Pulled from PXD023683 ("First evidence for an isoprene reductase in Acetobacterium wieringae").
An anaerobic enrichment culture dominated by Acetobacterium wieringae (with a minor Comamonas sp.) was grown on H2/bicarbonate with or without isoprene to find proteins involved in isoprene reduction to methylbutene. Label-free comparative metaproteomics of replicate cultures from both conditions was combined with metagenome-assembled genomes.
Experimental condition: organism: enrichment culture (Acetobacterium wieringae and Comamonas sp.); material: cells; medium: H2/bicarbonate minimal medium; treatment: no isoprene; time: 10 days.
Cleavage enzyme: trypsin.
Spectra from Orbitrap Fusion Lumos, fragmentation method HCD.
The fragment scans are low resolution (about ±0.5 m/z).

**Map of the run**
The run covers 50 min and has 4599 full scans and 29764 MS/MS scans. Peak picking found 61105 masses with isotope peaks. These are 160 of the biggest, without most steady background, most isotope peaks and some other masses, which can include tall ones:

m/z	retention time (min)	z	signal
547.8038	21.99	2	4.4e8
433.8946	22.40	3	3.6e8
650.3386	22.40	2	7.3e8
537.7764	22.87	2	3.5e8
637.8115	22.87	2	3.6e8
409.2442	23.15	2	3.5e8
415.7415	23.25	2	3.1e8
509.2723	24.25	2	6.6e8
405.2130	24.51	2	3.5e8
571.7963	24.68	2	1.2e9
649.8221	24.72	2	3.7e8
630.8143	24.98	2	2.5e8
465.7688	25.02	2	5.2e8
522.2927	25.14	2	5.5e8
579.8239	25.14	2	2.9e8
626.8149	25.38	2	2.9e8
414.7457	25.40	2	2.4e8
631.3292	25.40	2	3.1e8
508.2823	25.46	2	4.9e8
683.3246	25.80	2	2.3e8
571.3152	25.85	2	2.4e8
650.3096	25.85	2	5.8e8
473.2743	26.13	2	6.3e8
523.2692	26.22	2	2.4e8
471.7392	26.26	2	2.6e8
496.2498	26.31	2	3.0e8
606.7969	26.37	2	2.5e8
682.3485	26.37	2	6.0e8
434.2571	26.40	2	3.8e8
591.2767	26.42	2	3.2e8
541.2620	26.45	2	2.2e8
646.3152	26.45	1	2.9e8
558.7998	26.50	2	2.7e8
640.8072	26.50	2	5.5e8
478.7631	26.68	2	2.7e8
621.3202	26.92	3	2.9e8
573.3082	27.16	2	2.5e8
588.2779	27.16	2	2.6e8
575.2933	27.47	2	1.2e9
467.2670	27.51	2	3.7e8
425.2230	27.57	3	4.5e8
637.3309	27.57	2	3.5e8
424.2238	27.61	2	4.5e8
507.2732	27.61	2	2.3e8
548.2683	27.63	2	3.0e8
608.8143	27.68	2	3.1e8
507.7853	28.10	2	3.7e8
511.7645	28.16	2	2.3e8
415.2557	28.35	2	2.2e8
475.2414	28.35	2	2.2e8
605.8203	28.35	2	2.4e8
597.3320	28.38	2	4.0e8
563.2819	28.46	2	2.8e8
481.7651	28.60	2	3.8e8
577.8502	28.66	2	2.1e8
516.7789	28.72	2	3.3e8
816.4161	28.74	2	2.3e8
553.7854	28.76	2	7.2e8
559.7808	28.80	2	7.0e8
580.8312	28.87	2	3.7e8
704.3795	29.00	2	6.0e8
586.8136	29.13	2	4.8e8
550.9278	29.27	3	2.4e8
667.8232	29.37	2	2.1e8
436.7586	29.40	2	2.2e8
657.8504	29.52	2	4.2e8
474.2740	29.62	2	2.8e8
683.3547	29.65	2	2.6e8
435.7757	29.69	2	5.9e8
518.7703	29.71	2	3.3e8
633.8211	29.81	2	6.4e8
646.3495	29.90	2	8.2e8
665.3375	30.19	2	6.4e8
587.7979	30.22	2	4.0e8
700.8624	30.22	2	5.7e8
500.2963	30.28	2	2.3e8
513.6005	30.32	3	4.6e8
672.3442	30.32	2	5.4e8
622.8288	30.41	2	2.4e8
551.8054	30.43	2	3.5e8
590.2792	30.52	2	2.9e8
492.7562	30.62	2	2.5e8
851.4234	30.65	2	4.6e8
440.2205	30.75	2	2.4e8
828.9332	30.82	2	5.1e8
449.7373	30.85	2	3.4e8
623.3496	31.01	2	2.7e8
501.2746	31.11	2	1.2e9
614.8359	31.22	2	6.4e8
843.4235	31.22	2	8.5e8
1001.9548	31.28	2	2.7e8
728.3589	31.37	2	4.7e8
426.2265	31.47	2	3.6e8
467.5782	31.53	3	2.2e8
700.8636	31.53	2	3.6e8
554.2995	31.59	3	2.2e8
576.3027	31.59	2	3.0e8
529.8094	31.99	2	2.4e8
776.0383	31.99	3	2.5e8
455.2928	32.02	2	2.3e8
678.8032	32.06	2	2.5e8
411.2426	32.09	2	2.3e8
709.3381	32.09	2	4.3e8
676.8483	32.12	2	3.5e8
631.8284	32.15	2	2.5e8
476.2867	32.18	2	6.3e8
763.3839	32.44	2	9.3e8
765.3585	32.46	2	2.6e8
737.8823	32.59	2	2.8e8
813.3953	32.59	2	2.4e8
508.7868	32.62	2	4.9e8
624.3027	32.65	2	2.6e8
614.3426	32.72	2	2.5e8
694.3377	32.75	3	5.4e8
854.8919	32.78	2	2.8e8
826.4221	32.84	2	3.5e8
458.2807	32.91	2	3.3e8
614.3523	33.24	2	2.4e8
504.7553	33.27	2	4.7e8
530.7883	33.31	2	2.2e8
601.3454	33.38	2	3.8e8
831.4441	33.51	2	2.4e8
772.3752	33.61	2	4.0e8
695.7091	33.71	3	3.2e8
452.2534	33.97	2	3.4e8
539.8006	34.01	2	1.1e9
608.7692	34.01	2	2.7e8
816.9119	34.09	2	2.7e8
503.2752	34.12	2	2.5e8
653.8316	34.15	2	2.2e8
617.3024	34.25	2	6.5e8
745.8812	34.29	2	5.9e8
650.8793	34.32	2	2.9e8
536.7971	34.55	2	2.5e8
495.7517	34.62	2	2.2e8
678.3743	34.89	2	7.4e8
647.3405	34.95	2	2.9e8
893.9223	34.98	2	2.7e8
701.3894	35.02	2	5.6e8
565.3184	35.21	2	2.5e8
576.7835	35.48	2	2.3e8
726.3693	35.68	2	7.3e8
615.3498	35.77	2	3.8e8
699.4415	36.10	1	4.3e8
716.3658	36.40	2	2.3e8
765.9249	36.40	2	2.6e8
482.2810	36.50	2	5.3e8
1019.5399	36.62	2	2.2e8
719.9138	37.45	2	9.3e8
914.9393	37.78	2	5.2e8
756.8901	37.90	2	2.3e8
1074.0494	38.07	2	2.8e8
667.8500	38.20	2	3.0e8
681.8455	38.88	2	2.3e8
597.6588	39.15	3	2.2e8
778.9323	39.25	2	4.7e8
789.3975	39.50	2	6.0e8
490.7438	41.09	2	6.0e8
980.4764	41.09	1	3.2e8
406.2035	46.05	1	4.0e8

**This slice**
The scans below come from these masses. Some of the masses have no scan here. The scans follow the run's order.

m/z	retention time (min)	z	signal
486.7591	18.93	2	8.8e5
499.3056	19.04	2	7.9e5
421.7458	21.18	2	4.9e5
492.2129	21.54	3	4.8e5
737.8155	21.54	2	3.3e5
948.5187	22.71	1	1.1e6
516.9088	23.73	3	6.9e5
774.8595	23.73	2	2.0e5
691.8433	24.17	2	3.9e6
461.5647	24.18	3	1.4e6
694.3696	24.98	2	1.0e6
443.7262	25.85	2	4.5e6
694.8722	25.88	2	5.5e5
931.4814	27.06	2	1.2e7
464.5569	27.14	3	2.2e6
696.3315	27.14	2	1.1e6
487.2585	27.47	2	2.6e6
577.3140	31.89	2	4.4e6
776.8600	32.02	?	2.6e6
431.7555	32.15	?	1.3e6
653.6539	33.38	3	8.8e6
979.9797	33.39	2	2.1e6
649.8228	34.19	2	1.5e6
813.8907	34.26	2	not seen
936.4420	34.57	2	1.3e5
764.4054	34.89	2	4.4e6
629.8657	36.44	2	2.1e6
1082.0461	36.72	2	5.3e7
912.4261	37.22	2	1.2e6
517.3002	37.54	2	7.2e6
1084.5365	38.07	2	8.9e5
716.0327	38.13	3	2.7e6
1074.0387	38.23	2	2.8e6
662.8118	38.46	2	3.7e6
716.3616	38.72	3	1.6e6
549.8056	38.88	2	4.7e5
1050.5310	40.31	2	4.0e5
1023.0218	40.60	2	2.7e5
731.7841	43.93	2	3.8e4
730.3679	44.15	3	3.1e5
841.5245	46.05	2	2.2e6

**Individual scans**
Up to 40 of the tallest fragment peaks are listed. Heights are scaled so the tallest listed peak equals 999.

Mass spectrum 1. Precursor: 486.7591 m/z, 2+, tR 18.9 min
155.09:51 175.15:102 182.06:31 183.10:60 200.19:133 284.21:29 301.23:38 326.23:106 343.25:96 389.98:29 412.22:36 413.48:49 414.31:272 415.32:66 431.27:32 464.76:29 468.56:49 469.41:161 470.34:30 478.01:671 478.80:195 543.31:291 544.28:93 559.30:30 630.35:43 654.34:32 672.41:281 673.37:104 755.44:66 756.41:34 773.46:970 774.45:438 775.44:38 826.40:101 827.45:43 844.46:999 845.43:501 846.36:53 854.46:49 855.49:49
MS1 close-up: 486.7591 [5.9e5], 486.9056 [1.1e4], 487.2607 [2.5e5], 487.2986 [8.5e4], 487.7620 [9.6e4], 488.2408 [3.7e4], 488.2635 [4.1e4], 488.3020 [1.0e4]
Assignment: KATEEAPAR
Confidence in the match: 99%
Explained peaks:
* 844.46 = y8
* 773.46 = y7
* 478.01 = precursor-H2O++
* 845.43 = y8 M+1
* 774.45 = y7 M+1
* 543.31 = y5
* 672.41 = y6
* 414.31 = y4
* 200.19 = b2
* 326.23 = y3-NH3
* 673.37 = y6 M+1
* 175.15 = y1
* 826.40 = y8-H2O
* 343.25 = y3
* 544.28 = y5 M+1
* 415.32 = y4 M+1
* 755.44 = y7-H2O
* 183.10 = b2-NH3
* 630.35 = b6
* 301.23 = b3
* 412.22 = b4-H2O
* 654.34 = y6-H2O
* 182.06 = b2-H2O
* 559.30 = b5
* 284.21 = b3-NH3

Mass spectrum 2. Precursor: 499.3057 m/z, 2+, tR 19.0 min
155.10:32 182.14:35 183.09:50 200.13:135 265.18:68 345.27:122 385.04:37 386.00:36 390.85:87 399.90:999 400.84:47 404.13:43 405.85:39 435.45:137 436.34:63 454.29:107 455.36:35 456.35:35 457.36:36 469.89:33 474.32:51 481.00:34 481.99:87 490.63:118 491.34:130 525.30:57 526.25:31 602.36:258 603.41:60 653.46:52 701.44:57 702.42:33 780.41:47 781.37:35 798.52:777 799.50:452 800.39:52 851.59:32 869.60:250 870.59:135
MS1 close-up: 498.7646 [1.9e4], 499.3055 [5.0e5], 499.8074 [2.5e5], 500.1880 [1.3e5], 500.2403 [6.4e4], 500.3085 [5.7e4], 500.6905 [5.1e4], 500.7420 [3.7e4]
Assignment: KAPVKEPTK
Confidence in the match: 99%
Explained peaks:
* 399.90 = y7++
* 798.52 = y7
* 799.50 = y7 M+1
* 602.36 = y5
* 869.60 = y8
* 435.45 = y8++
* 200.13 = b2
* 870.59 = y8 M+1
* 345.27 = y3
* 490.63 = precursor-H2O++
* 390.85 = y7-H2O++
* 603.41 = y5 M+1
* 701.44 = y6
* 653.46 = b6
* 474.32 = y4
* 183.09 = b2-NH3
* 780.41 = y7-H2O
* 457.36 = y4-NH3
* 456.35 = y4-H2O
* 182.14 = b2-H2O
* 702.42 = y6 M+1

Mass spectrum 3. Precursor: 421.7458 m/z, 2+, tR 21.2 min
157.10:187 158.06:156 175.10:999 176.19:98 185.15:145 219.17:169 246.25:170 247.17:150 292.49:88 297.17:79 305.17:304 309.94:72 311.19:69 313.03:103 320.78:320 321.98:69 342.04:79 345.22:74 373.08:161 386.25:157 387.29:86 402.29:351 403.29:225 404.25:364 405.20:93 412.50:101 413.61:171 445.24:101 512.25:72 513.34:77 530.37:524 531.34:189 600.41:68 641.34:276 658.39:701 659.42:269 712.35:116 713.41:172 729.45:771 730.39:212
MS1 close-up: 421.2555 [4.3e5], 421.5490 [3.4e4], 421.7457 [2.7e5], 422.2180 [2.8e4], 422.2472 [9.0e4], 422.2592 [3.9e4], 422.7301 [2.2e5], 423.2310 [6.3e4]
Assignment: IAQQGVAR
Confidence in the match: 99%
Explained peaks:
* 175.10 = y1
* 729.45 = y7
* 658.39 = y6
* 530.37 = y5
* 402.29 = y4
* 641.34 = y6-NH3
* 659.42 = y6 M+1
* 730.39 = y7 M+1
* 531.34 = y5 M+1
* 157.10 = y1-H2O or a2
* 246.25 = y2
* 185.15 = b2
* 513.34 = y5-NH3
* 345.22 = y3
* 512.25 = y5-H2O

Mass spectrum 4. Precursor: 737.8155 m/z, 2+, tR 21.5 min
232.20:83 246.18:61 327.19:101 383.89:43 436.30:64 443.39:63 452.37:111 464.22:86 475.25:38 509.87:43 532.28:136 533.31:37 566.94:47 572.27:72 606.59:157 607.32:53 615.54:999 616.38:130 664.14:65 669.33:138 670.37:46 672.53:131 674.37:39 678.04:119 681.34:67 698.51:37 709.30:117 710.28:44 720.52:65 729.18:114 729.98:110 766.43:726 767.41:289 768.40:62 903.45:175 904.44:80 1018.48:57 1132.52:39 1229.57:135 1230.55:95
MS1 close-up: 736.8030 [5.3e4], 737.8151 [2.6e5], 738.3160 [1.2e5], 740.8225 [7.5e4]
Assignment: MNPNDHPHGGGEGR
Confidence in the match: 99%
Explained peaks:
* 615.54 = y12++
* 766.43 = y8
* 767.41 = y8 M+1
* 903.45 = y9
* 669.33 = y7
* 532.28 = y6
* 1229.57 = y12
* 672.53 = y13++
* 709.30 = b6
* 729.18 = precursor-H2O++
* 452.37 = y9++
* 1230.55 = y12 M+1
* 232.20 = y2
* 904.44 = y9 M+1
* 572.27 = b5
* 681.34 = a6
* 443.39 = y9-H2O++
* 246.18 = b2
* 1018.48 = y10
* 566.94 = y11++
* 670.37 = y7 M+1
* 710.28 = b6 M+1
* 509.87 = y10++
* 383.89 = y8++
* 1132.52 = y11
* 475.25 = y5
* 533.31 = y6 M+1

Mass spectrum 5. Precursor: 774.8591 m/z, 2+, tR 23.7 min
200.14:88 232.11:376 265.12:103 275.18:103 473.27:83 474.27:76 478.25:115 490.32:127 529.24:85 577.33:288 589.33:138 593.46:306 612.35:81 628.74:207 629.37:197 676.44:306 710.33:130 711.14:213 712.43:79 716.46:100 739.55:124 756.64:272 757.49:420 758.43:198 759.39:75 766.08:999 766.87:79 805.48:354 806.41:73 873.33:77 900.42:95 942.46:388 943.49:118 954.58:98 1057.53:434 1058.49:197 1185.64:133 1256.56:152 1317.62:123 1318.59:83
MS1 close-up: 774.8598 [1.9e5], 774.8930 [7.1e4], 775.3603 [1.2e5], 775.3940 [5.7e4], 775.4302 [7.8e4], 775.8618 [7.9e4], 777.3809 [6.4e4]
Assignment: EYAKDHEVVMDGR
Confidence in the match: 99%
Explained peaks:
* 766.08 = precursor-H2O++
* 1057.53 = y9
* 942.46 = y8
* 232.11 = y2
* 805.48 = y7
* 593.46 = y10++
* 676.44 = y6
* 577.33 = y5
* 628.74 = y11++
* 1058.49 = y9 M+1
* 1256.56 = y11
* 589.33 = b5-H2O
* 1185.64 = y10
* 710.33 = y12++
* 1317.62 = b11
* 943.49 = y8 M+1
* 478.25 = y4
* 275.18 = b2-H2O
* 265.12 = a2
* 529.24 = y9++
* 1318.59 = b11 M+1
* 873.33 = b7
* 806.41 = y7 M+1

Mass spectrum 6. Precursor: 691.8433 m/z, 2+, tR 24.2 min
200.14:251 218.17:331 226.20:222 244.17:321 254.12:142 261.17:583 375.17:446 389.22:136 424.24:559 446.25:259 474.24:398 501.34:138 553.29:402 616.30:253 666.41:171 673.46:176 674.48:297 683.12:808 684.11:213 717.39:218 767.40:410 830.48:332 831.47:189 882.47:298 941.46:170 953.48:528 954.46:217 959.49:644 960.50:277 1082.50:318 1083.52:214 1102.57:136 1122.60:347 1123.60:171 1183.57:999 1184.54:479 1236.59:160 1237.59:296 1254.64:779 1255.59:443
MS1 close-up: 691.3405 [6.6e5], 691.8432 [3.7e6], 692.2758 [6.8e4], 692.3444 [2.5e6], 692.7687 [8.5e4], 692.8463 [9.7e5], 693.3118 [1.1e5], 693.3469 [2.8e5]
Assignment: KATEADTLEYNK
Confidence in the match: 99%
Explained peaks:
* 1183.57 = y10
* 683.12 = precursor-H2O++
* 1254.64 = y11
* 959.49 = b9
* 261.17 = y2
* 424.24 = y3
* 953.48 = y8
* 1184.54 = y10 M+1
* 1255.59 = y11 M+1
* 767.40 = y6
* 553.29 = y4
* 1122.60 = b10
* 830.48 = b8
* 244.17 = y2-NH3
* 1082.50 = y9
* 882.47 = y7
* 1237.59 = y11-NH3
* 960.50 = b9 M+1
* 616.30 = b6
* 200.14 = b2
* 717.39 = b7
* 954.46 = y8 M+1
* 1083.52 = y9 M+1
* 831.47 = b8 M+1
* 1123.60 = b10 M+1
* 666.41 = y5
* 941.46 = b9-H2O
* 1236.59 = b11
* 501.34 = b5

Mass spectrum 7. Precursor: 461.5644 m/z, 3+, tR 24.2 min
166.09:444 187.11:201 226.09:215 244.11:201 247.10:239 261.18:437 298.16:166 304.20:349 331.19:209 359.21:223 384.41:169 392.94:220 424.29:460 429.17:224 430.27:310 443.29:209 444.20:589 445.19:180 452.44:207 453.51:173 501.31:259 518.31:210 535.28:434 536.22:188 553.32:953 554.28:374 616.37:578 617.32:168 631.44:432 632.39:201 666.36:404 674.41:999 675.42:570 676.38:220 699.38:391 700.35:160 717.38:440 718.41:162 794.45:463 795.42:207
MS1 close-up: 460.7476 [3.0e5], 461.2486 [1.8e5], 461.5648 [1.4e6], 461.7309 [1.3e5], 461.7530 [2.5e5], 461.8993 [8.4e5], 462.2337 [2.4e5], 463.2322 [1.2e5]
Same neutral mass as scan 6, at another charge and at about the same time. Shared peaks include that scan's b5, b6, b7, y2, y3, y4 and y5.
Assignment: KATEADTLEYNK
Confidence in the match: 99%
Explained peaks:
* 553.32 = y4
* 616.37 = b6
* 424.29 = y3
* 717.38 = b7
* 261.18 = y2
* 666.36 = y5
* 554.28 = y4 M+1
* 430.27 = b4
* 501.31 = b5
* 359.21 = b7++
* 244.11 = y2-NH3
* 384.41 = y6++
* 617.32 = b6 M+1
* 718.41 = b7 M+1

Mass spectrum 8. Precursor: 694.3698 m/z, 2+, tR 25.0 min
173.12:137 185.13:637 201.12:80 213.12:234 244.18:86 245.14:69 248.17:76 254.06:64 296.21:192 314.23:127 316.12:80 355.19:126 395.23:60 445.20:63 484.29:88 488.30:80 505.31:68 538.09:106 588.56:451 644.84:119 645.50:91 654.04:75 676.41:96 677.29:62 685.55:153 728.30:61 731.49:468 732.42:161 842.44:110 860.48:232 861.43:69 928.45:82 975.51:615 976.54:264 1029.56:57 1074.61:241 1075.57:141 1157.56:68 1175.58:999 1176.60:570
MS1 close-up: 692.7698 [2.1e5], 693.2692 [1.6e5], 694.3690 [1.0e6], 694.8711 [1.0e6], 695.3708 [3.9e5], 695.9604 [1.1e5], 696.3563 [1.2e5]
Assignment: VITVDEPEKETK
Confidence in the match: 99%
Explained peaks:
* 1175.58 = y10
* 185.13 = a2
* 975.51 = y8
* 1176.60 = y10 M+1
* 731.49 = y6
* 588.56 = y10++
* 976.54 = y8 M+1
* 1074.61 = y9
* 213.12 = b2
* 860.48 = y7
* 296.21 = b3-H2O
* 732.42 = y6 M+1
* 685.55 = precursor-H2O++
* 1075.57 = y9 M+1
* 314.23 = b3
* 644.84 = y11++
* 842.44 = y7-H2O
* 538.09 = y9++
* 488.30 = y4-NH3 or y8++
* 248.17 = y2
* 861.43 = y7 M+1
* 1157.56 = y10-H2O
* 505.31 = y4
* 395.23 = b4-H2O

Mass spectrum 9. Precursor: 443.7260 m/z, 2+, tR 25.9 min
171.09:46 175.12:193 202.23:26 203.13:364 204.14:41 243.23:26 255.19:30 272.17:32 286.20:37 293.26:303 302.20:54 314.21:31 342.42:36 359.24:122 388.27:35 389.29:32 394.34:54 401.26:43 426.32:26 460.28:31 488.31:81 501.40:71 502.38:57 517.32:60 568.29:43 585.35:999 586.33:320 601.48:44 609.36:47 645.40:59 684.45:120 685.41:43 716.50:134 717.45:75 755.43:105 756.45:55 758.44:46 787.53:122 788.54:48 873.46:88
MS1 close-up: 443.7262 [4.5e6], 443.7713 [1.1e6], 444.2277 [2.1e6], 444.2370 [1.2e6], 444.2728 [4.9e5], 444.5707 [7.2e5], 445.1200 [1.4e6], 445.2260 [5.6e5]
Assignment: MAVPESPR
Confidence in the match: 99%
Explained peaks:
* 585.35 = y5
* 203.13 = b2
* 586.33 = y5 M+1
* 293.26 = y5++
* 175.12 = y1 or a2
* 359.24 = y3
* 684.45 = y6
* 755.43 = y7
* 488.31 = y4
* 756.45 = y7 M+1
* 302.20 = b3
* 685.41 = y6 M+1
* 568.29 = y5-NH3
* 272.17 = y2
* 255.19 = y2-NH3

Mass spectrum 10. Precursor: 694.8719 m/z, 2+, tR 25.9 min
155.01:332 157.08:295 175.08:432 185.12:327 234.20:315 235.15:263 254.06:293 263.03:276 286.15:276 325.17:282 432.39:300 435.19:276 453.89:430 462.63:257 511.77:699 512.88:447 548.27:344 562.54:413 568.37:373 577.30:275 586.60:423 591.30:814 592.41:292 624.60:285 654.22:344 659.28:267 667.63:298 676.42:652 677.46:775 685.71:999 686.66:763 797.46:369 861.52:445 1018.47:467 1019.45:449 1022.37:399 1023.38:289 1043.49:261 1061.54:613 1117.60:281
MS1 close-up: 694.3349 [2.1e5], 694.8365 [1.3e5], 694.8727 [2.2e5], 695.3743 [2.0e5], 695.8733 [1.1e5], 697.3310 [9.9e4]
Assignment: KAQQEAGLESLSK
Confidence in the match: 20%
Runners-up: ERFDGAVVLEPR picked at isotope +1 - 15%
Explained peaks (top candidate):
* 685.71 = precursor-H2O++
* 676.42 = y6
* 1061.54 = y10
* 568.37 = b5-NH3
* 234.20 = y2
* 659.28 = y6-NH3
* 1043.49 = y10-H2O

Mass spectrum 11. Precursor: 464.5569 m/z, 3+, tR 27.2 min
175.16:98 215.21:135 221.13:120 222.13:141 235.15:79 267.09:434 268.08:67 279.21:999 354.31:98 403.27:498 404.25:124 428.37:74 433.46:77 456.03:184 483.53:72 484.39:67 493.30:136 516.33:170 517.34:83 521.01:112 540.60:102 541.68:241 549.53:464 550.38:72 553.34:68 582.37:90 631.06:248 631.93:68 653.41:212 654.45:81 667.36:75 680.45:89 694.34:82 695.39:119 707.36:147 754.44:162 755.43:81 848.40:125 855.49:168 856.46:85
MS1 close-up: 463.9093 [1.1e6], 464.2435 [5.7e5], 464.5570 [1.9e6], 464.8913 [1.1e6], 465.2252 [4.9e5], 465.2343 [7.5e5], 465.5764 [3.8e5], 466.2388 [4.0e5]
Assignment: MYGGQTTHIPMR
Confidence in the match: 99%
Explained peaks:
* 403.27 = y3
* 549.53 = y10++
* 267.09 = a2
* 631.06 = y11++
* 653.41 = y5
* 516.33 = y4
* 855.49 = y7
* 754.44 = y6
* 404.25 = y3 M+1
* 521.01 = y9++
* 175.16 = y1
* 856.46 = y7 M+1
* 654.45 = y5 M+1
* 755.43 = y6 M+1
* 428.37 = y7++
* 483.53 = y8-H2O++

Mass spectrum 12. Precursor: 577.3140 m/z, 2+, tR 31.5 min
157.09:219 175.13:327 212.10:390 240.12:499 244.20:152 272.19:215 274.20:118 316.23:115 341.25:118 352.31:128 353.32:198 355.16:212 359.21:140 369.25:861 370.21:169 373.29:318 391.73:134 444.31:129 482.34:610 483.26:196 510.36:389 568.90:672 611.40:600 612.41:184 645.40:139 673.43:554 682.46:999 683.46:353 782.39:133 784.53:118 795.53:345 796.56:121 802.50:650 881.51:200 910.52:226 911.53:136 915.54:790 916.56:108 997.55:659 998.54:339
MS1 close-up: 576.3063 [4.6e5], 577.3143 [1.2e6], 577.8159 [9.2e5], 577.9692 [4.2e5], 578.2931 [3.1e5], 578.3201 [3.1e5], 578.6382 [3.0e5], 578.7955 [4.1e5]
Assignment: GVSDLAELPPR
Confidence in the match: 99%
Explained peaks:
* 682.46 = y6
* 369.25 = y3
* 997.55 = y9
* 482.34 = y4
* 611.40 = y5
* 683.46 = y6 M+1
* 795.53 = y7
* 998.54 = y9 M+1
* 175.13 = y1
* 910.52 = y8
* 157.09 = b2
* 272.19 = y2
* 483.26 = y4 M+1
* 612.41 = y5 M+1
* 370.21 = y3 M+1
* 244.20 = b3
* 359.21 = b4
* 911.53 = y8 M+1
* 444.31 = a5
* 352.31 = y3-NH3
* 796.56 = y7 M+1
* 341.25 = b4-H2O

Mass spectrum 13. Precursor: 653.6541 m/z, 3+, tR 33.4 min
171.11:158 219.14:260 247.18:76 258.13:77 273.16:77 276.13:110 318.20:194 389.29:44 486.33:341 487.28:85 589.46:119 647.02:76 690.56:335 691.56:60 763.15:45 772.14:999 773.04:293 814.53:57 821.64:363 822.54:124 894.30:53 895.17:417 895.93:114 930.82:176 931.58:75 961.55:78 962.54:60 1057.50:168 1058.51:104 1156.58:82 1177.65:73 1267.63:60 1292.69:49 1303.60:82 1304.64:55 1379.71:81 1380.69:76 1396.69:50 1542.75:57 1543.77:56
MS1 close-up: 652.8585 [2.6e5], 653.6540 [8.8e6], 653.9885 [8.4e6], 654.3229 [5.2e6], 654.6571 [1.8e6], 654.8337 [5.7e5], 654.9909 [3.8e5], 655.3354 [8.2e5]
Assignment: VAFVYSDSEFGRDPIEK
Confidence in the match: 99%
Explained peaks:
* 772.14 = y13++
* 895.17 = y15++
* 821.64 = y14++
* 486.33 = y4
* 690.56 = y12++
* 318.20 = b3
* 930.82 = y16++
* 171.11 = b2
* 589.46 = y10++
* 276.13 = y2
* 487.28 = y4 M+1
* 1379.71 = y12
* 961.55 = y8
* 258.13 = y2-H2O
* 1380.69 = y12 M+1
* 647.02 = y11++
* 1177.65 = y10
* 962.54 = y8 M+1
* 814.53 = y7
* 1542.75 = y13
* 1543.77 = y13 M+1
* 1292.69 = y11
* 389.29 = y3

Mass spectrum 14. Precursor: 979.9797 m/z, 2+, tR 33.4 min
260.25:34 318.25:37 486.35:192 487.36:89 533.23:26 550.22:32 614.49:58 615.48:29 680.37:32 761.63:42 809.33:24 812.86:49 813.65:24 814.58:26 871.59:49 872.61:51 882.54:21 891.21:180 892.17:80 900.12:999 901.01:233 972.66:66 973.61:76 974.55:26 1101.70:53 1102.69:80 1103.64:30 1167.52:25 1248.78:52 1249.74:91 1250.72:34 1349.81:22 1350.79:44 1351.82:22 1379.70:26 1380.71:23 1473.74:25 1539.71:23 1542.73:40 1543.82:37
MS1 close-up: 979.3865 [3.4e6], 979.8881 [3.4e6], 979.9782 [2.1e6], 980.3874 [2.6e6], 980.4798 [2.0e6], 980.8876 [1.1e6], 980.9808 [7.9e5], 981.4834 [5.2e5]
Same neutral mass as scan 13, in a different charge state and at about the same time. Shared peaks include scan 13's b3, y4, y7 and y12.
Assignment: VAFVYSDSEFGRDPIEK
Confidence in the match: 90%
Explained peaks:
* 486.35 = y4
* 318.25 = b3
* 1379.70 = y12
* 814.58 = y7
* 1473.74 = b13
* 1380.71 = y12 M+1

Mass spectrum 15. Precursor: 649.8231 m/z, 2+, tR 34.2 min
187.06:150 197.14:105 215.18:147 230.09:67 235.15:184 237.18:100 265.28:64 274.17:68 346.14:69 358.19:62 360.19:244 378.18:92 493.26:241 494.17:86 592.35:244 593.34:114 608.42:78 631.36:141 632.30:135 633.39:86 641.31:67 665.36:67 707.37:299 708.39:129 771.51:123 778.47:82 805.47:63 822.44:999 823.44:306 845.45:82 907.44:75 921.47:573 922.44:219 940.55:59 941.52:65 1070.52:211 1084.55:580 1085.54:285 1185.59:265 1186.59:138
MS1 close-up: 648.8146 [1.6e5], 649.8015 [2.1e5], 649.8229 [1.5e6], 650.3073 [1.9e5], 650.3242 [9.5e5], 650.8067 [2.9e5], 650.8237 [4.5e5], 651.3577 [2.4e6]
Assignment: LTYVDDVFNGR
Confidence in the match: 99%
Explained peaks:
* 822.44 = y7
* 1084.55 = y9
* 921.47 = y8
* 823.44 = y7 M+1
* 707.37 = y6 or b6
* 1085.54 = y9 M+1
* 1185.59 = y10
* 592.35 = y5 or b5
* 360.19 = b3-H2O
* 493.26 = y4
* 922.44 = y8 M+1
* 187.06 = a2
* 215.18 = b2
* 1186.59 = y10 M+1
* 197.14 = b2-H2O
* 378.18 = b3
* 494.17 = y4 M+1
* 778.47 = a7
* 346.14 = y3
* 805.47 = y7-NH3

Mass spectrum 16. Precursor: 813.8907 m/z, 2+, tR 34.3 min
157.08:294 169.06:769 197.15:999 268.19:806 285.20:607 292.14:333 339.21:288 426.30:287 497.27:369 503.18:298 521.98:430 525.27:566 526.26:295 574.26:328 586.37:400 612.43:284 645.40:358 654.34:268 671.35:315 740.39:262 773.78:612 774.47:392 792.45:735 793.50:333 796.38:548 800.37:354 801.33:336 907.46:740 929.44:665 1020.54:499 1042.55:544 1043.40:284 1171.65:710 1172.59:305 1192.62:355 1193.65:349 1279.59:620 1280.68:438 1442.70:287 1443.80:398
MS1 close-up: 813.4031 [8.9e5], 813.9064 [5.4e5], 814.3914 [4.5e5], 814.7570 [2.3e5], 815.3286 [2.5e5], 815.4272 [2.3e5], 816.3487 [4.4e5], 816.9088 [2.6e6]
Assignment: AIYSGDLDFAAAQER
Confidence in the match: 99%
Explained peaks:
* 907.46 = y8
* 792.45 = y7
* 1279.59 = y12
* 1020.54 = y9
* 1280.68 = y12 M+1
* 645.40 = y6
* 1192.62 = y11
* 793.50 = y7 M+1
* 574.26 = y5
* 503.18 = y4
* 157.08 = a2 or y1-H2O
* 1442.70 = y13

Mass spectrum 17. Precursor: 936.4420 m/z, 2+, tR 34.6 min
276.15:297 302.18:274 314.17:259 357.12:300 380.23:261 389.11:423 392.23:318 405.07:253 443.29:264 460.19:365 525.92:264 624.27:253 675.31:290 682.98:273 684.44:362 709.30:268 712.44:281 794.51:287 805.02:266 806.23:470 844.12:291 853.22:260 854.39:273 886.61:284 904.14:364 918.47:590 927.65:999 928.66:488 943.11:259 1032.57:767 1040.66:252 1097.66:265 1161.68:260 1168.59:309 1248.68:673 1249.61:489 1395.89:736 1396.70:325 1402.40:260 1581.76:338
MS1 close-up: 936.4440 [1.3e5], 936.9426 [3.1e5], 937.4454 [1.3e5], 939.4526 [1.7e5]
Assignment: QYNAFSEGGILTADETR
Confidence in the match: 99%
Explained peaks:
* 927.65 = precursor-H2O++
* 1032.57 = y10
* 1395.89 = y13
* 1248.68 = y12
* 918.47 = y8
* 1249.61 = y12 M+1
* 389.11 = b3-NH3
* 460.19 = b4-NH3
* 1396.70 = y13 M+1
* 276.15 = y2
* 675.31 = y6-NH3
* 1161.68 = y11
* 405.07 = y3
* 624.27 = b5

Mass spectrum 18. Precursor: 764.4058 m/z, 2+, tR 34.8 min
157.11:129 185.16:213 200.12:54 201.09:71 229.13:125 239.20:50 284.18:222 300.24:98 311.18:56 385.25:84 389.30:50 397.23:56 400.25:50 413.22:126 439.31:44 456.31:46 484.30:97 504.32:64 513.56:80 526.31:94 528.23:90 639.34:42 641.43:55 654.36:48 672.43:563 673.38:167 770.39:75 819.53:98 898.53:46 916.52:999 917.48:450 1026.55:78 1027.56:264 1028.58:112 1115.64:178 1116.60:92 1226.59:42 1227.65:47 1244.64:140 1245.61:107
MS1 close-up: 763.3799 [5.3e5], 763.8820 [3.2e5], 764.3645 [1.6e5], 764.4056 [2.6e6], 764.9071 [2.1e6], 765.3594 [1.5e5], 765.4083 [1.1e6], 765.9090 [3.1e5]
Assignment: ALVEAQPFPADLEK
Confidence in the match: 99%
Explained peaks:
* 916.52 = y8
* 672.43 = y6
* 917.48 = y8 M+1
* 1027.56 = y9-NH3
* 284.18 = b3
* 185.16 = b2
* 1115.64 = y10
* 673.38 = y6 M+1
* 1244.64 = y11
* 157.11 = a2
* 413.22 = b4
* 1028.58 = y9-NH3 M+1
* 1245.61 = y11 M+1
* 819.53 = y7
* 484.30 = b5
* 1116.60 = y10 M+1
* 385.25 = a4
* 1026.55 = y9-H2O
* 504.32 = y4
* 389.30 = y3
* 654.36 = y6-H2O
* 1227.65 = y11-NH3
* 456.31 = a5
* 898.53 = y8-H2O
* 1226.59 = y11-H2O

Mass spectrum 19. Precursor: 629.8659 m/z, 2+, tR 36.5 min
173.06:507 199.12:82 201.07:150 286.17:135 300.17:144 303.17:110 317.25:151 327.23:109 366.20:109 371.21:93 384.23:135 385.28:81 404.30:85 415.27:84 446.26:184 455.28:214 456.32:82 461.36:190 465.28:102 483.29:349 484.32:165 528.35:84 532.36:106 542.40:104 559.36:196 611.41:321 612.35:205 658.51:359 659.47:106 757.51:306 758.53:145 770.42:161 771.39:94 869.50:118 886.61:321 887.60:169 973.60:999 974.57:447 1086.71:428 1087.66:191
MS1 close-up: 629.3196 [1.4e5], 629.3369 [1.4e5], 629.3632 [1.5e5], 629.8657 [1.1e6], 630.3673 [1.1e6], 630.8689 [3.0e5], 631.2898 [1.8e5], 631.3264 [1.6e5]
Assignment: TALSEVVIEGIK
Confidence in the match: 99%
Explained peaks:
* 973.60 = y9
* 173.06 = b2
* 974.57 = y9 M+1
* 1086.71 = y10
* 658.51 = y6
* 886.61 = y8
* 757.51 = y7
* 559.36 = y5
* 1087.66 = y10 M+1
* 446.26 = y4
* 887.60 = y8 M+1
* 317.25 = y3
* 758.53 = y7 M+1
* 300.17 = y3-NH3
* 286.17 = b3
* 869.50 = y8-NH3
* 659.47 = y6 M+1
* 542.40 = y5-NH3

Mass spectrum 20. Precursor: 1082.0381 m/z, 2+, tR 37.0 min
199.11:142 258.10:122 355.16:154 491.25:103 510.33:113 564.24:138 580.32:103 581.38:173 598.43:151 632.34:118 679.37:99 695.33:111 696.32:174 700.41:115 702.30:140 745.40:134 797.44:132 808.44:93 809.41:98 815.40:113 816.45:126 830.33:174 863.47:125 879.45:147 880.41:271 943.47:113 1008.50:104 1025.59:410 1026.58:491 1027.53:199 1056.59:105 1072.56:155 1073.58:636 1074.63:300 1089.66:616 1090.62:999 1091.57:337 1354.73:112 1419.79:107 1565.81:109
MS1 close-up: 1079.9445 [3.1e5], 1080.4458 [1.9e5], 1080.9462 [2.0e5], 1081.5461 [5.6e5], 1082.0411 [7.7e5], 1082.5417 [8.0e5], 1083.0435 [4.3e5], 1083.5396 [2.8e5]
Assignment: ILQENFDNVPIALDTAN[Deamidated]M[Oxidation]K
Confidence in the match: 45%
Runners-up: LLQENFDNVPIALDTAN[Deamidated]M[Oxidation]K - 45%
Explained peaks (top candidate):
* 1090.62 = y10
* 1025.59 = y18++
* 1091.57 = y10 M+1
* 880.41 = y8
* 696.32 = y6
* 581.38 = b5-NH3 or y5
* 1072.56 = y10-H2O
* 355.16 = b3
* 598.43 = b5
* 199.11 = a2
* 564.24 = y5-NH3
* 745.40 = b6
* 863.47 = y8-NH3
* 1354.73 = b12
* 1565.81 = y14
* 1056.59 = b9-NH3
* 580.32 = b5-H2O
* 679.37 = y6-NH3
* 809.41 = y7

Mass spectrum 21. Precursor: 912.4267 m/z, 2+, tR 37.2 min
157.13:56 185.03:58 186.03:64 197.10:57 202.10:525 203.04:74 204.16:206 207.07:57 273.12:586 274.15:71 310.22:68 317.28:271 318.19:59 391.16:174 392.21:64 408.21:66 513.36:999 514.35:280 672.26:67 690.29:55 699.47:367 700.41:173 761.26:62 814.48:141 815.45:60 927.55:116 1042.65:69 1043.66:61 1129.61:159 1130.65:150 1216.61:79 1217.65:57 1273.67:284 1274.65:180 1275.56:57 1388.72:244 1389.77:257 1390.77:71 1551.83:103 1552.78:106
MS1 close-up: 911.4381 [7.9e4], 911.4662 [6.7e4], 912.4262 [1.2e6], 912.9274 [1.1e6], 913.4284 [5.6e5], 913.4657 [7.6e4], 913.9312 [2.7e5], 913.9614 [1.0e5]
Assignment: SNAYDGSSDLDWPVLGK
Confidence in the match: 99%
Explained peaks:
* 513.36 = y5
* 273.12 = b3
* 202.10 = b2
* 699.47 = y6
* 1273.67 = y12
* 514.35 = y5 M+1
* 317.28 = y3
* 1389.77 = y13 M+1
* 1388.72 = y13
* 204.16 = y2
* 1274.65 = y12 M+1
* 700.41 = y6 M+1
* 1129.61 = y10
* 814.48 = y7
* 927.55 = y8
* 1552.78 = y14 M+1
* 1551.83 = y14
* 1216.61 = y11
* 1042.65 = y9
* 408.21 = a4
* 186.03 = y2-H2O
* 815.45 = y7 M+1
* 185.03 = b2-NH3
* 1217.65 = y11 M+1

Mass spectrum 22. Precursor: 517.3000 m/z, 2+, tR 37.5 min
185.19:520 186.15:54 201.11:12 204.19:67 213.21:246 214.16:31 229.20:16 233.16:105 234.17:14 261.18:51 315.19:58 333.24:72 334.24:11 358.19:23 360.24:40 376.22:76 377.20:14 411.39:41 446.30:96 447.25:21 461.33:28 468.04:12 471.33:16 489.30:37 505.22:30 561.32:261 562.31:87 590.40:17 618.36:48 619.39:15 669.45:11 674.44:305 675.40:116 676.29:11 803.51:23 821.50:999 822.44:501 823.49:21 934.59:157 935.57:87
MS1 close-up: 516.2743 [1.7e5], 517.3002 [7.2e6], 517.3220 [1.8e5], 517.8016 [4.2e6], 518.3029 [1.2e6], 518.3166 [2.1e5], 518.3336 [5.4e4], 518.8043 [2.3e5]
Assignment: VLFIDLEGK
Confidence in the match: 99%
Explained peaks:
* 821.50 = y7
* 185.19 = a2
* 822.44 = y7 M+1
* 674.44 = y6
* 561.32 = y5
* 213.21 = b2
* 934.59 = y8
* 675.40 = y6 M+1
* 446.30 = y4
* 562.31 = y5 M+1
* 935.57 = y8 M+1
* 333.24 = y3
* 204.19 = y2
* 315.19 = y3-H2O
* 411.39 = y7++
* 360.24 = b3
* 803.51 = y7-H2O
* 447.25 = y4 M+1

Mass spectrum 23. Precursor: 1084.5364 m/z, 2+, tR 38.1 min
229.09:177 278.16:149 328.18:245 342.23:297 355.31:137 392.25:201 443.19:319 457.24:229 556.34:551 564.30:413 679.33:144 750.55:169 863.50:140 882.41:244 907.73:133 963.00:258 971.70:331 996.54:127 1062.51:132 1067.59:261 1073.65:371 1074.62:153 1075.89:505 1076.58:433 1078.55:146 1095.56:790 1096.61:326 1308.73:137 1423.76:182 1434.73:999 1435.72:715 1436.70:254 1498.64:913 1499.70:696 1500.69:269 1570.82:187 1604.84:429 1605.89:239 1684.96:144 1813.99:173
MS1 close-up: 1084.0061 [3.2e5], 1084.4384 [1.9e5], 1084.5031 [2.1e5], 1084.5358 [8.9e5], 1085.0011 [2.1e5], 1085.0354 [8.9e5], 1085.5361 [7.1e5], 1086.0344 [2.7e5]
Assignment: ILQENFDNVPIALDTANMK with a sodium ion in place of a proton (+21.982 Da) (unlocalised)
Confidence in the match: 45%
Runners-up: LLQENFDNVPIALDTANMK with a sodium ion in place of a proton (+21.982 Da) (unlocalised) - 45%
Explained peaks (top candidate):
* 1095.56 = b9
* 1075.89 = precursor-H2O++
* 1604.84 = b14
* 564.30 = y5
* 1073.65 = y10
* 971.70 = y17++
* 1096.61 = b9 M+1
* 1067.59 = a9
* 882.41 = b7
* 1605.89 = b14 M+1
* 392.25 = y3
* 1570.82 = y14
* 1423.76 = y13
* 1813.99 = y16
* 1074.62 = y10 M+1
* 278.16 = y2
* 1078.55 = b9-NH3
* 679.33 = y6
* 1684.96 = y15
* 863.50 = y8
* 355.31 = b3
* 907.73 = y16++
* 996.54 = b8

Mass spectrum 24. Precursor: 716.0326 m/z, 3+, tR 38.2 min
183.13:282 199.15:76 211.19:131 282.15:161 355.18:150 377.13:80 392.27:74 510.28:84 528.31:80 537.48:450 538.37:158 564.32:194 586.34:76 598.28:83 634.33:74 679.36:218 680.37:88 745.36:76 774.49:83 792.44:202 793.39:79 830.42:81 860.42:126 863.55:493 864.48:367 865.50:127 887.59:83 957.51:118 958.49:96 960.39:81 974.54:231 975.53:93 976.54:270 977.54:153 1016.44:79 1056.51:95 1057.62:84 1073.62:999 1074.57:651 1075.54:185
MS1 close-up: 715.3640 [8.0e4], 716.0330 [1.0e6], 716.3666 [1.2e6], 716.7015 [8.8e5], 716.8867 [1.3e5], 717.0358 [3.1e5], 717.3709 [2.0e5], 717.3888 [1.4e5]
Assignment: ILQENFDNVPIALDTANMK
Confidence in the match: 50%
Runners-up: LLQENFDNVPIALDTANMK - 50%
Explained peaks (top candidate):
* 1073.62 = y10
* 1074.57 = y10 M+1
* 863.55 = y8
* 537.48 = y10++ or b9++
* 976.54 = y9
* 974.54 = b8
* 679.36 = y6
* 792.44 = y7
* 564.32 = y5
* 977.54 = y9 M+1
* 355.18 = b3
* 860.42 = b7
* 957.51 = b8-NH3
* 1056.51 = b9-NH3 or y10-NH3
* 975.53 = b8 M+1
* 680.37 = y6 M+1
* 887.59 = y16-H2O++
* 598.28 = b5
* 960.39 = y17++
* 793.39 = y7 M+1
* 199.15 = a2
* 745.36 = b6
* 392.27 = y3

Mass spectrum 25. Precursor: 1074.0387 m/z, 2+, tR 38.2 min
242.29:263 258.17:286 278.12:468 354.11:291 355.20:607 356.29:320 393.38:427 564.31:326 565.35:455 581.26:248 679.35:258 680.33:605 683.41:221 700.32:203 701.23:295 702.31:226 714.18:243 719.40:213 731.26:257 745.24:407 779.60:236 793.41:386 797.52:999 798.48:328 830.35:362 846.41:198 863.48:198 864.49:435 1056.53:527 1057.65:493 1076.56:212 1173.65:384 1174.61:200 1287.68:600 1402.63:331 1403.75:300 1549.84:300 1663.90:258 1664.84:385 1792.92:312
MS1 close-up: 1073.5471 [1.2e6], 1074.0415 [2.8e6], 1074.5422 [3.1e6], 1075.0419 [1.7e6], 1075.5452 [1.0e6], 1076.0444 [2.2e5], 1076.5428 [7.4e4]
Assignment: ILQENFDNVPIALDTAN[Deamidated]MK
Confidence in the match: 50%
Runners-up: LLQENFDNVPIALDTAN[Deamidated]MK - 50%
Explained peaks (top candidate):
* 355.20 = b3
* 680.33 = y6
* 1287.68 = y12
* 278.12 = y2
* 565.35 = y5
* 864.49 = y8
* 393.38 = y3
* 745.24 = b6
* 793.41 = y7
* 1173.65 = y11
* 1402.63 = y13
* 1792.92 = y16
* 1403.75 = y13 M+1
* 1549.84 = y14
* 1663.90 = y15
* 581.26 = b5-NH3
* 1174.61 = y11 M+1
* 846.41 = y8-H2O

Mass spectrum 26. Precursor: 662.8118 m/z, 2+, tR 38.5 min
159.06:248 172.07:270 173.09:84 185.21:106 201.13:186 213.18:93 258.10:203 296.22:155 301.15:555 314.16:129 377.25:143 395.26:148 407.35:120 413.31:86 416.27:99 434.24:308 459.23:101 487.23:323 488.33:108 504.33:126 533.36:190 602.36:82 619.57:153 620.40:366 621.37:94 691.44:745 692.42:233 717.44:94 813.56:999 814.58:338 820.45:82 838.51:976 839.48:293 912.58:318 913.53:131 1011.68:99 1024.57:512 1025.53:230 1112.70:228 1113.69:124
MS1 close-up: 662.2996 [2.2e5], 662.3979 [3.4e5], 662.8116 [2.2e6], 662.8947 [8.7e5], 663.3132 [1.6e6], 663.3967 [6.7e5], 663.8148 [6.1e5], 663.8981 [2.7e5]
Assignment: [Carbamyl]-GAEWFASVGTEK
Confidence in the match: 90%
Explained peaks:
* 838.51 = y8
* 691.44 = y7
* 301.15 = b3
* 1024.57 = y9
* 620.40 = y6
* 487.23 = b4
* 434.24 = y4
* 839.48 = y8 M+1
* 172.07 = b2
* 159.06 = imm. W
* 692.42 = y7 M+1
* 1025.53 = y9 M+1
* 258.10 = y2-H2O
* 533.36 = y5
* 377.25 = y3
* 488.33 = b4 M+1
* 459.23 = a4
* 416.27 = y4-H2O
* 621.37 = y6 M+1
* 602.36 = y6-H2O
* 820.45 = y8-H2O

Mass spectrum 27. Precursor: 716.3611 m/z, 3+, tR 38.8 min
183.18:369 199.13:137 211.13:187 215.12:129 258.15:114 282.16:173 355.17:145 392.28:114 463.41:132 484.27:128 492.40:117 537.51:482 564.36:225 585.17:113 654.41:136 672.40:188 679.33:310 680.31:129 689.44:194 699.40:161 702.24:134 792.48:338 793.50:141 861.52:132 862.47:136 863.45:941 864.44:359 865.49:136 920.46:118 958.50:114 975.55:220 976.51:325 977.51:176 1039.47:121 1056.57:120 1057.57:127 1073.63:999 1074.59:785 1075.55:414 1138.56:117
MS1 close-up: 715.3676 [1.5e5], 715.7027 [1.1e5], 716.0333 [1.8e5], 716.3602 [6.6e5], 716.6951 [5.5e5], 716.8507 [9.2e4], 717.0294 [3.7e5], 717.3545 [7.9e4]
Assignment: ILQEN[Deamidated]FDNVPIALDTANMK
Confidence in the match: 35%
Runners-up: LLQEN[Deamidated]FDNVPIALDTANMK - 35%; ILQENFDN[Deamidated]VPIALDTANMK - 20%
Explained peaks (top candidate):
* 1073.63 = y10
* 863.45 = y8
* 537.51 = y10++
* 864.44 = y8 M+1
* 792.48 = y7
* 976.51 = y9
* 679.33 = y6
* 564.36 = y5
* 975.55 = b8
* 977.51 = y9 M+1
* 355.17 = b3
* 793.50 = y7 M+1
* 861.52 = b7
* 463.41 = y4
* 680.31 = y6 M+1
* 484.27 = b4
* 1057.57 = b9-NH3
* 1056.57 = b9-H2O or y10-NH3
* 958.50 = b8-NH3
* 392.28 = y3

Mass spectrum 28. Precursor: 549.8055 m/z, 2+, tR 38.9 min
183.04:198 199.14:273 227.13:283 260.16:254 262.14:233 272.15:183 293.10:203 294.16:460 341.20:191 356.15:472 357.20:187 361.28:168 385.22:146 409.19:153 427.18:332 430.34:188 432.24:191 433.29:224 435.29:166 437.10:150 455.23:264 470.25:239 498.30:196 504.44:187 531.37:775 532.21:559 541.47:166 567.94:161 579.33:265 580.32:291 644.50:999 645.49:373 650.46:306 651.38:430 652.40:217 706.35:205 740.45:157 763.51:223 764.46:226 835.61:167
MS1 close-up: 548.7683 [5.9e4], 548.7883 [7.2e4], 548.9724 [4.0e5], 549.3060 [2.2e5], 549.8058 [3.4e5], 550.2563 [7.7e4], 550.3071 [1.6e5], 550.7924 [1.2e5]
Assignment: [Gln->pyro-Glu]-QDEVLTGIIK
Confidence in the match: 99%
Explained peaks:
* 644.50 = y6
* 531.37 = y5
* 356.15 = b3
* 651.38 = b6-H2O
* 645.49 = y6 M+1
* 427.18 = a4
* 227.13 = b2
* 199.14 = a2
* 455.23 = b4
* 260.16 = y2
* 652.40 = b6-H2O M+1
* 430.34 = y4
* 437.10 = y8++ or b4-H2O

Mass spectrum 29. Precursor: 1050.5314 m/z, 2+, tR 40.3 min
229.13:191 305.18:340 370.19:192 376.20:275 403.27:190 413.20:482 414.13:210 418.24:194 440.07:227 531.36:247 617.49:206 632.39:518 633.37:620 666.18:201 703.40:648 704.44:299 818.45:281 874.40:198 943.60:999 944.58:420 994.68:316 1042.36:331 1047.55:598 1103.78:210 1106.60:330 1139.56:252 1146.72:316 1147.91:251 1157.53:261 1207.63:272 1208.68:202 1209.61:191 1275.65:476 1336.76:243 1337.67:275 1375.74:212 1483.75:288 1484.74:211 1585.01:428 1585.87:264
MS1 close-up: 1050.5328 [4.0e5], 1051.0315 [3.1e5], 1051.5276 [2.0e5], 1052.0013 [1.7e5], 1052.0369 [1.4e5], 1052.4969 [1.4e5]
Assignment: LPTGFTFETYPEADILSAK
Confidence in the match: 99%
Explained peaks:
* 943.60 = y9
* 1585.01 = y14
* 944.58 = y9 M+1
* 305.18 = y3
* 1042.36 = precursor-NH3++
* 1106.60 = y10
* 1483.75 = y13
* 1207.63 = y11
* 1585.87 = y14 M+1
* 1157.53 = b10
* 1139.56 = b10-H2O
* 531.36 = y5
* 1336.76 = y12
* 1484.74 = y13 M+1
* 617.49 = b6
* 1208.68 = y11 M+1
* 418.24 = y4

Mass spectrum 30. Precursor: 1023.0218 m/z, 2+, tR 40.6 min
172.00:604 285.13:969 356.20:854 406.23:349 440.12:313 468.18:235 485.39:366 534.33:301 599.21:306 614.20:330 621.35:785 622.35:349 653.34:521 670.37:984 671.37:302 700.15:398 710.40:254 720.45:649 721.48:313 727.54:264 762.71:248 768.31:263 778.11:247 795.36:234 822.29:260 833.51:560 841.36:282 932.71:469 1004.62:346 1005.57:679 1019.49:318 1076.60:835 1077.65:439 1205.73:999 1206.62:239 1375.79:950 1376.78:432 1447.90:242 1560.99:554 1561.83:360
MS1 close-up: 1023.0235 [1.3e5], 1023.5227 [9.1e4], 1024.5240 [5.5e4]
Assignment: [Carbamyl]-QIAENAGLEGSVIVSQMAGK
Confidence in the match: 90%
Explained peaks:
* 1205.73 = y12
* 670.37 = b6
* 285.13 = b2
* 1375.79 = y14
* 356.20 = b3
* 1076.60 = y11
* 621.35 = y6
* 720.45 = y7
* 172.00 = b1
* 833.51 = y8
* 1560.99 = y16
* 653.34 = b6-NH3
* 932.71 = y9
* 1077.65 = y11 M+1
* 1376.78 = y14 M+1
* 485.39 = b4
* 1561.83 = y16 M+1
* 622.35 = y6 M+1
* 406.23 = y4
* 1019.49 = y10
* 721.48 = y7 M+1
* 599.21 = b5
* 671.37 = b6 M+1
* 534.33 = y5
* 727.54 = b7
* 710.40 = b7-NH3
* 1206.62 = y12 M+1
* 468.18 = b4-NH3

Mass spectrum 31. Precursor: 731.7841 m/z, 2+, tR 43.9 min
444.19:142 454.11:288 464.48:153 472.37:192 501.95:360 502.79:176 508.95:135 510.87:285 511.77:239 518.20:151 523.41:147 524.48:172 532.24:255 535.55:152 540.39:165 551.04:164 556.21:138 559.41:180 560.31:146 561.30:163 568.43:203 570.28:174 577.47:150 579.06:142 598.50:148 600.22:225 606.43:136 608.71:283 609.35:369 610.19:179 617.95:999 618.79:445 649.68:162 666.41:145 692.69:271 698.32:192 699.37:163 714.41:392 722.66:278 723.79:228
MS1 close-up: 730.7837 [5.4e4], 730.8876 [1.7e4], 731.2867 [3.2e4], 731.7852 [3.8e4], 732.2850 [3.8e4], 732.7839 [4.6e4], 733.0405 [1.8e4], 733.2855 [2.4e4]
Assignment: not identified

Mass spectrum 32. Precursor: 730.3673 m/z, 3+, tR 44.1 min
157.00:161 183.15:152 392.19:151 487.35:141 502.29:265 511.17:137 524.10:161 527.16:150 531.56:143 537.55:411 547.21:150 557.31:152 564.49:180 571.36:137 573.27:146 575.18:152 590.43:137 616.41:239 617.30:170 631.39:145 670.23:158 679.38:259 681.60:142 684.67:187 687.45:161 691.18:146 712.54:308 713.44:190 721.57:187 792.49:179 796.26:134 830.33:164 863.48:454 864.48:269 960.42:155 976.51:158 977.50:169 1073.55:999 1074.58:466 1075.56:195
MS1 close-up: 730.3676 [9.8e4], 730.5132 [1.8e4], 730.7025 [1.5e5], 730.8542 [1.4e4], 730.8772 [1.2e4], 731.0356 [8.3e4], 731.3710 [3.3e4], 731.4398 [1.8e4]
Assignment: [Carbamyl]-ILQENFDNVPIALDTANMK
Confidence in the match: 45%
Runners-up: [Carbamyl]-LLQENFDNVPIALDTANMK - 45%
Explained peaks (top candidate):
* 1073.55 = y10
* 1074.58 = y10 M+1
* 863.48 = y8
* 537.55 = y10++
* 864.48 = y8 M+1
* 679.38 = y6
* 564.49 = y5
* 792.49 = y7
* 157.00 = b1
* 976.51 = y9
* 960.42 = y17++
* 392.19 = y3
* 527.16 = b4
* 547.21 = y5-NH3

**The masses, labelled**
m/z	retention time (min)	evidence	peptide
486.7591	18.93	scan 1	KATEEAPAR
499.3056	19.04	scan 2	KAPVKEPTK
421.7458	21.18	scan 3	IAQQGVAR
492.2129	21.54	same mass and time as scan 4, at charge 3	MNPNDHPHGGGEGR
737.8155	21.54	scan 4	MNPNDHPHGGGEGR
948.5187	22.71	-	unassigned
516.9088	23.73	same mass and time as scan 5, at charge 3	EYAKDHEVVMDGR
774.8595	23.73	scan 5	EYAKDHEVVMDGR
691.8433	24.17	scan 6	KATEADTLEYNK
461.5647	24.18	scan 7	KATEADTLEYNK
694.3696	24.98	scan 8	VITVDEPEKETK
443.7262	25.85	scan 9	MAVPESPR
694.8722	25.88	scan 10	KAQQEAGLESLSK (only a guess)
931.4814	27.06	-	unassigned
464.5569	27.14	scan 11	MYGGQTTHIPMR
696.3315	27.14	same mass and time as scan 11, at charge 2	MYGGQTTHIPMR
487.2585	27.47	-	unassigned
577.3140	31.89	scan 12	GVSDLAELPPR
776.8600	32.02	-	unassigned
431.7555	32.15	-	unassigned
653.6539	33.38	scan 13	VAFVYSDSEFGRDPIEK
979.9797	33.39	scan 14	VAFVYSDSEFGRDPIEK
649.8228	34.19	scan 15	LTYVDDVFNGR
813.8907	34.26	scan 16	AIYSGDLDFAAAQER
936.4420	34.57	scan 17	QYNAFSEGGILTADETR
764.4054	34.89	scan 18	ALVEAQPFPADLEK
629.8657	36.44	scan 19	TALSEVVIEGIK
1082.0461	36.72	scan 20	ILQENFDNVPIALDTAN[Deamidated]M[Oxidation]K (I or L uncertain)
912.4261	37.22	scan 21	SNAYDGSSDLDWPVLGK
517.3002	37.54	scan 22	VLFIDLEGK
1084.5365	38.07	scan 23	ILQENFDNVPIALDTANMK, carrying a sodium ion in place of a proton (+21.982 Da) at an undetermined site (I or L uncertain)
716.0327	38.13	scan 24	ILQENFDNVPIALDTANMK (I or L uncertain)
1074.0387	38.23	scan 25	ILQENFDNVPIALDTAN[Deamidated]MK (I or L uncertain)
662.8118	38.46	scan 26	[Carbamyl]-GAEWFASVGTEK
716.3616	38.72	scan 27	ILQEN[Deamidated]FDNVPIALDTANMK (site uncertain)
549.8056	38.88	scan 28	[Gln->pyro-Glu]-QDEVLTGIIK
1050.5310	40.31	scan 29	LPTGFTFETYPEADILSAK
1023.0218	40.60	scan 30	[Carbamyl]-QIAENAGLEGSVIVSQMAGK
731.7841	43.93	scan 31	unassigned
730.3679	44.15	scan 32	[Carbamyl]-ILQENFDNVPIALDTANMK (I or L uncertain)
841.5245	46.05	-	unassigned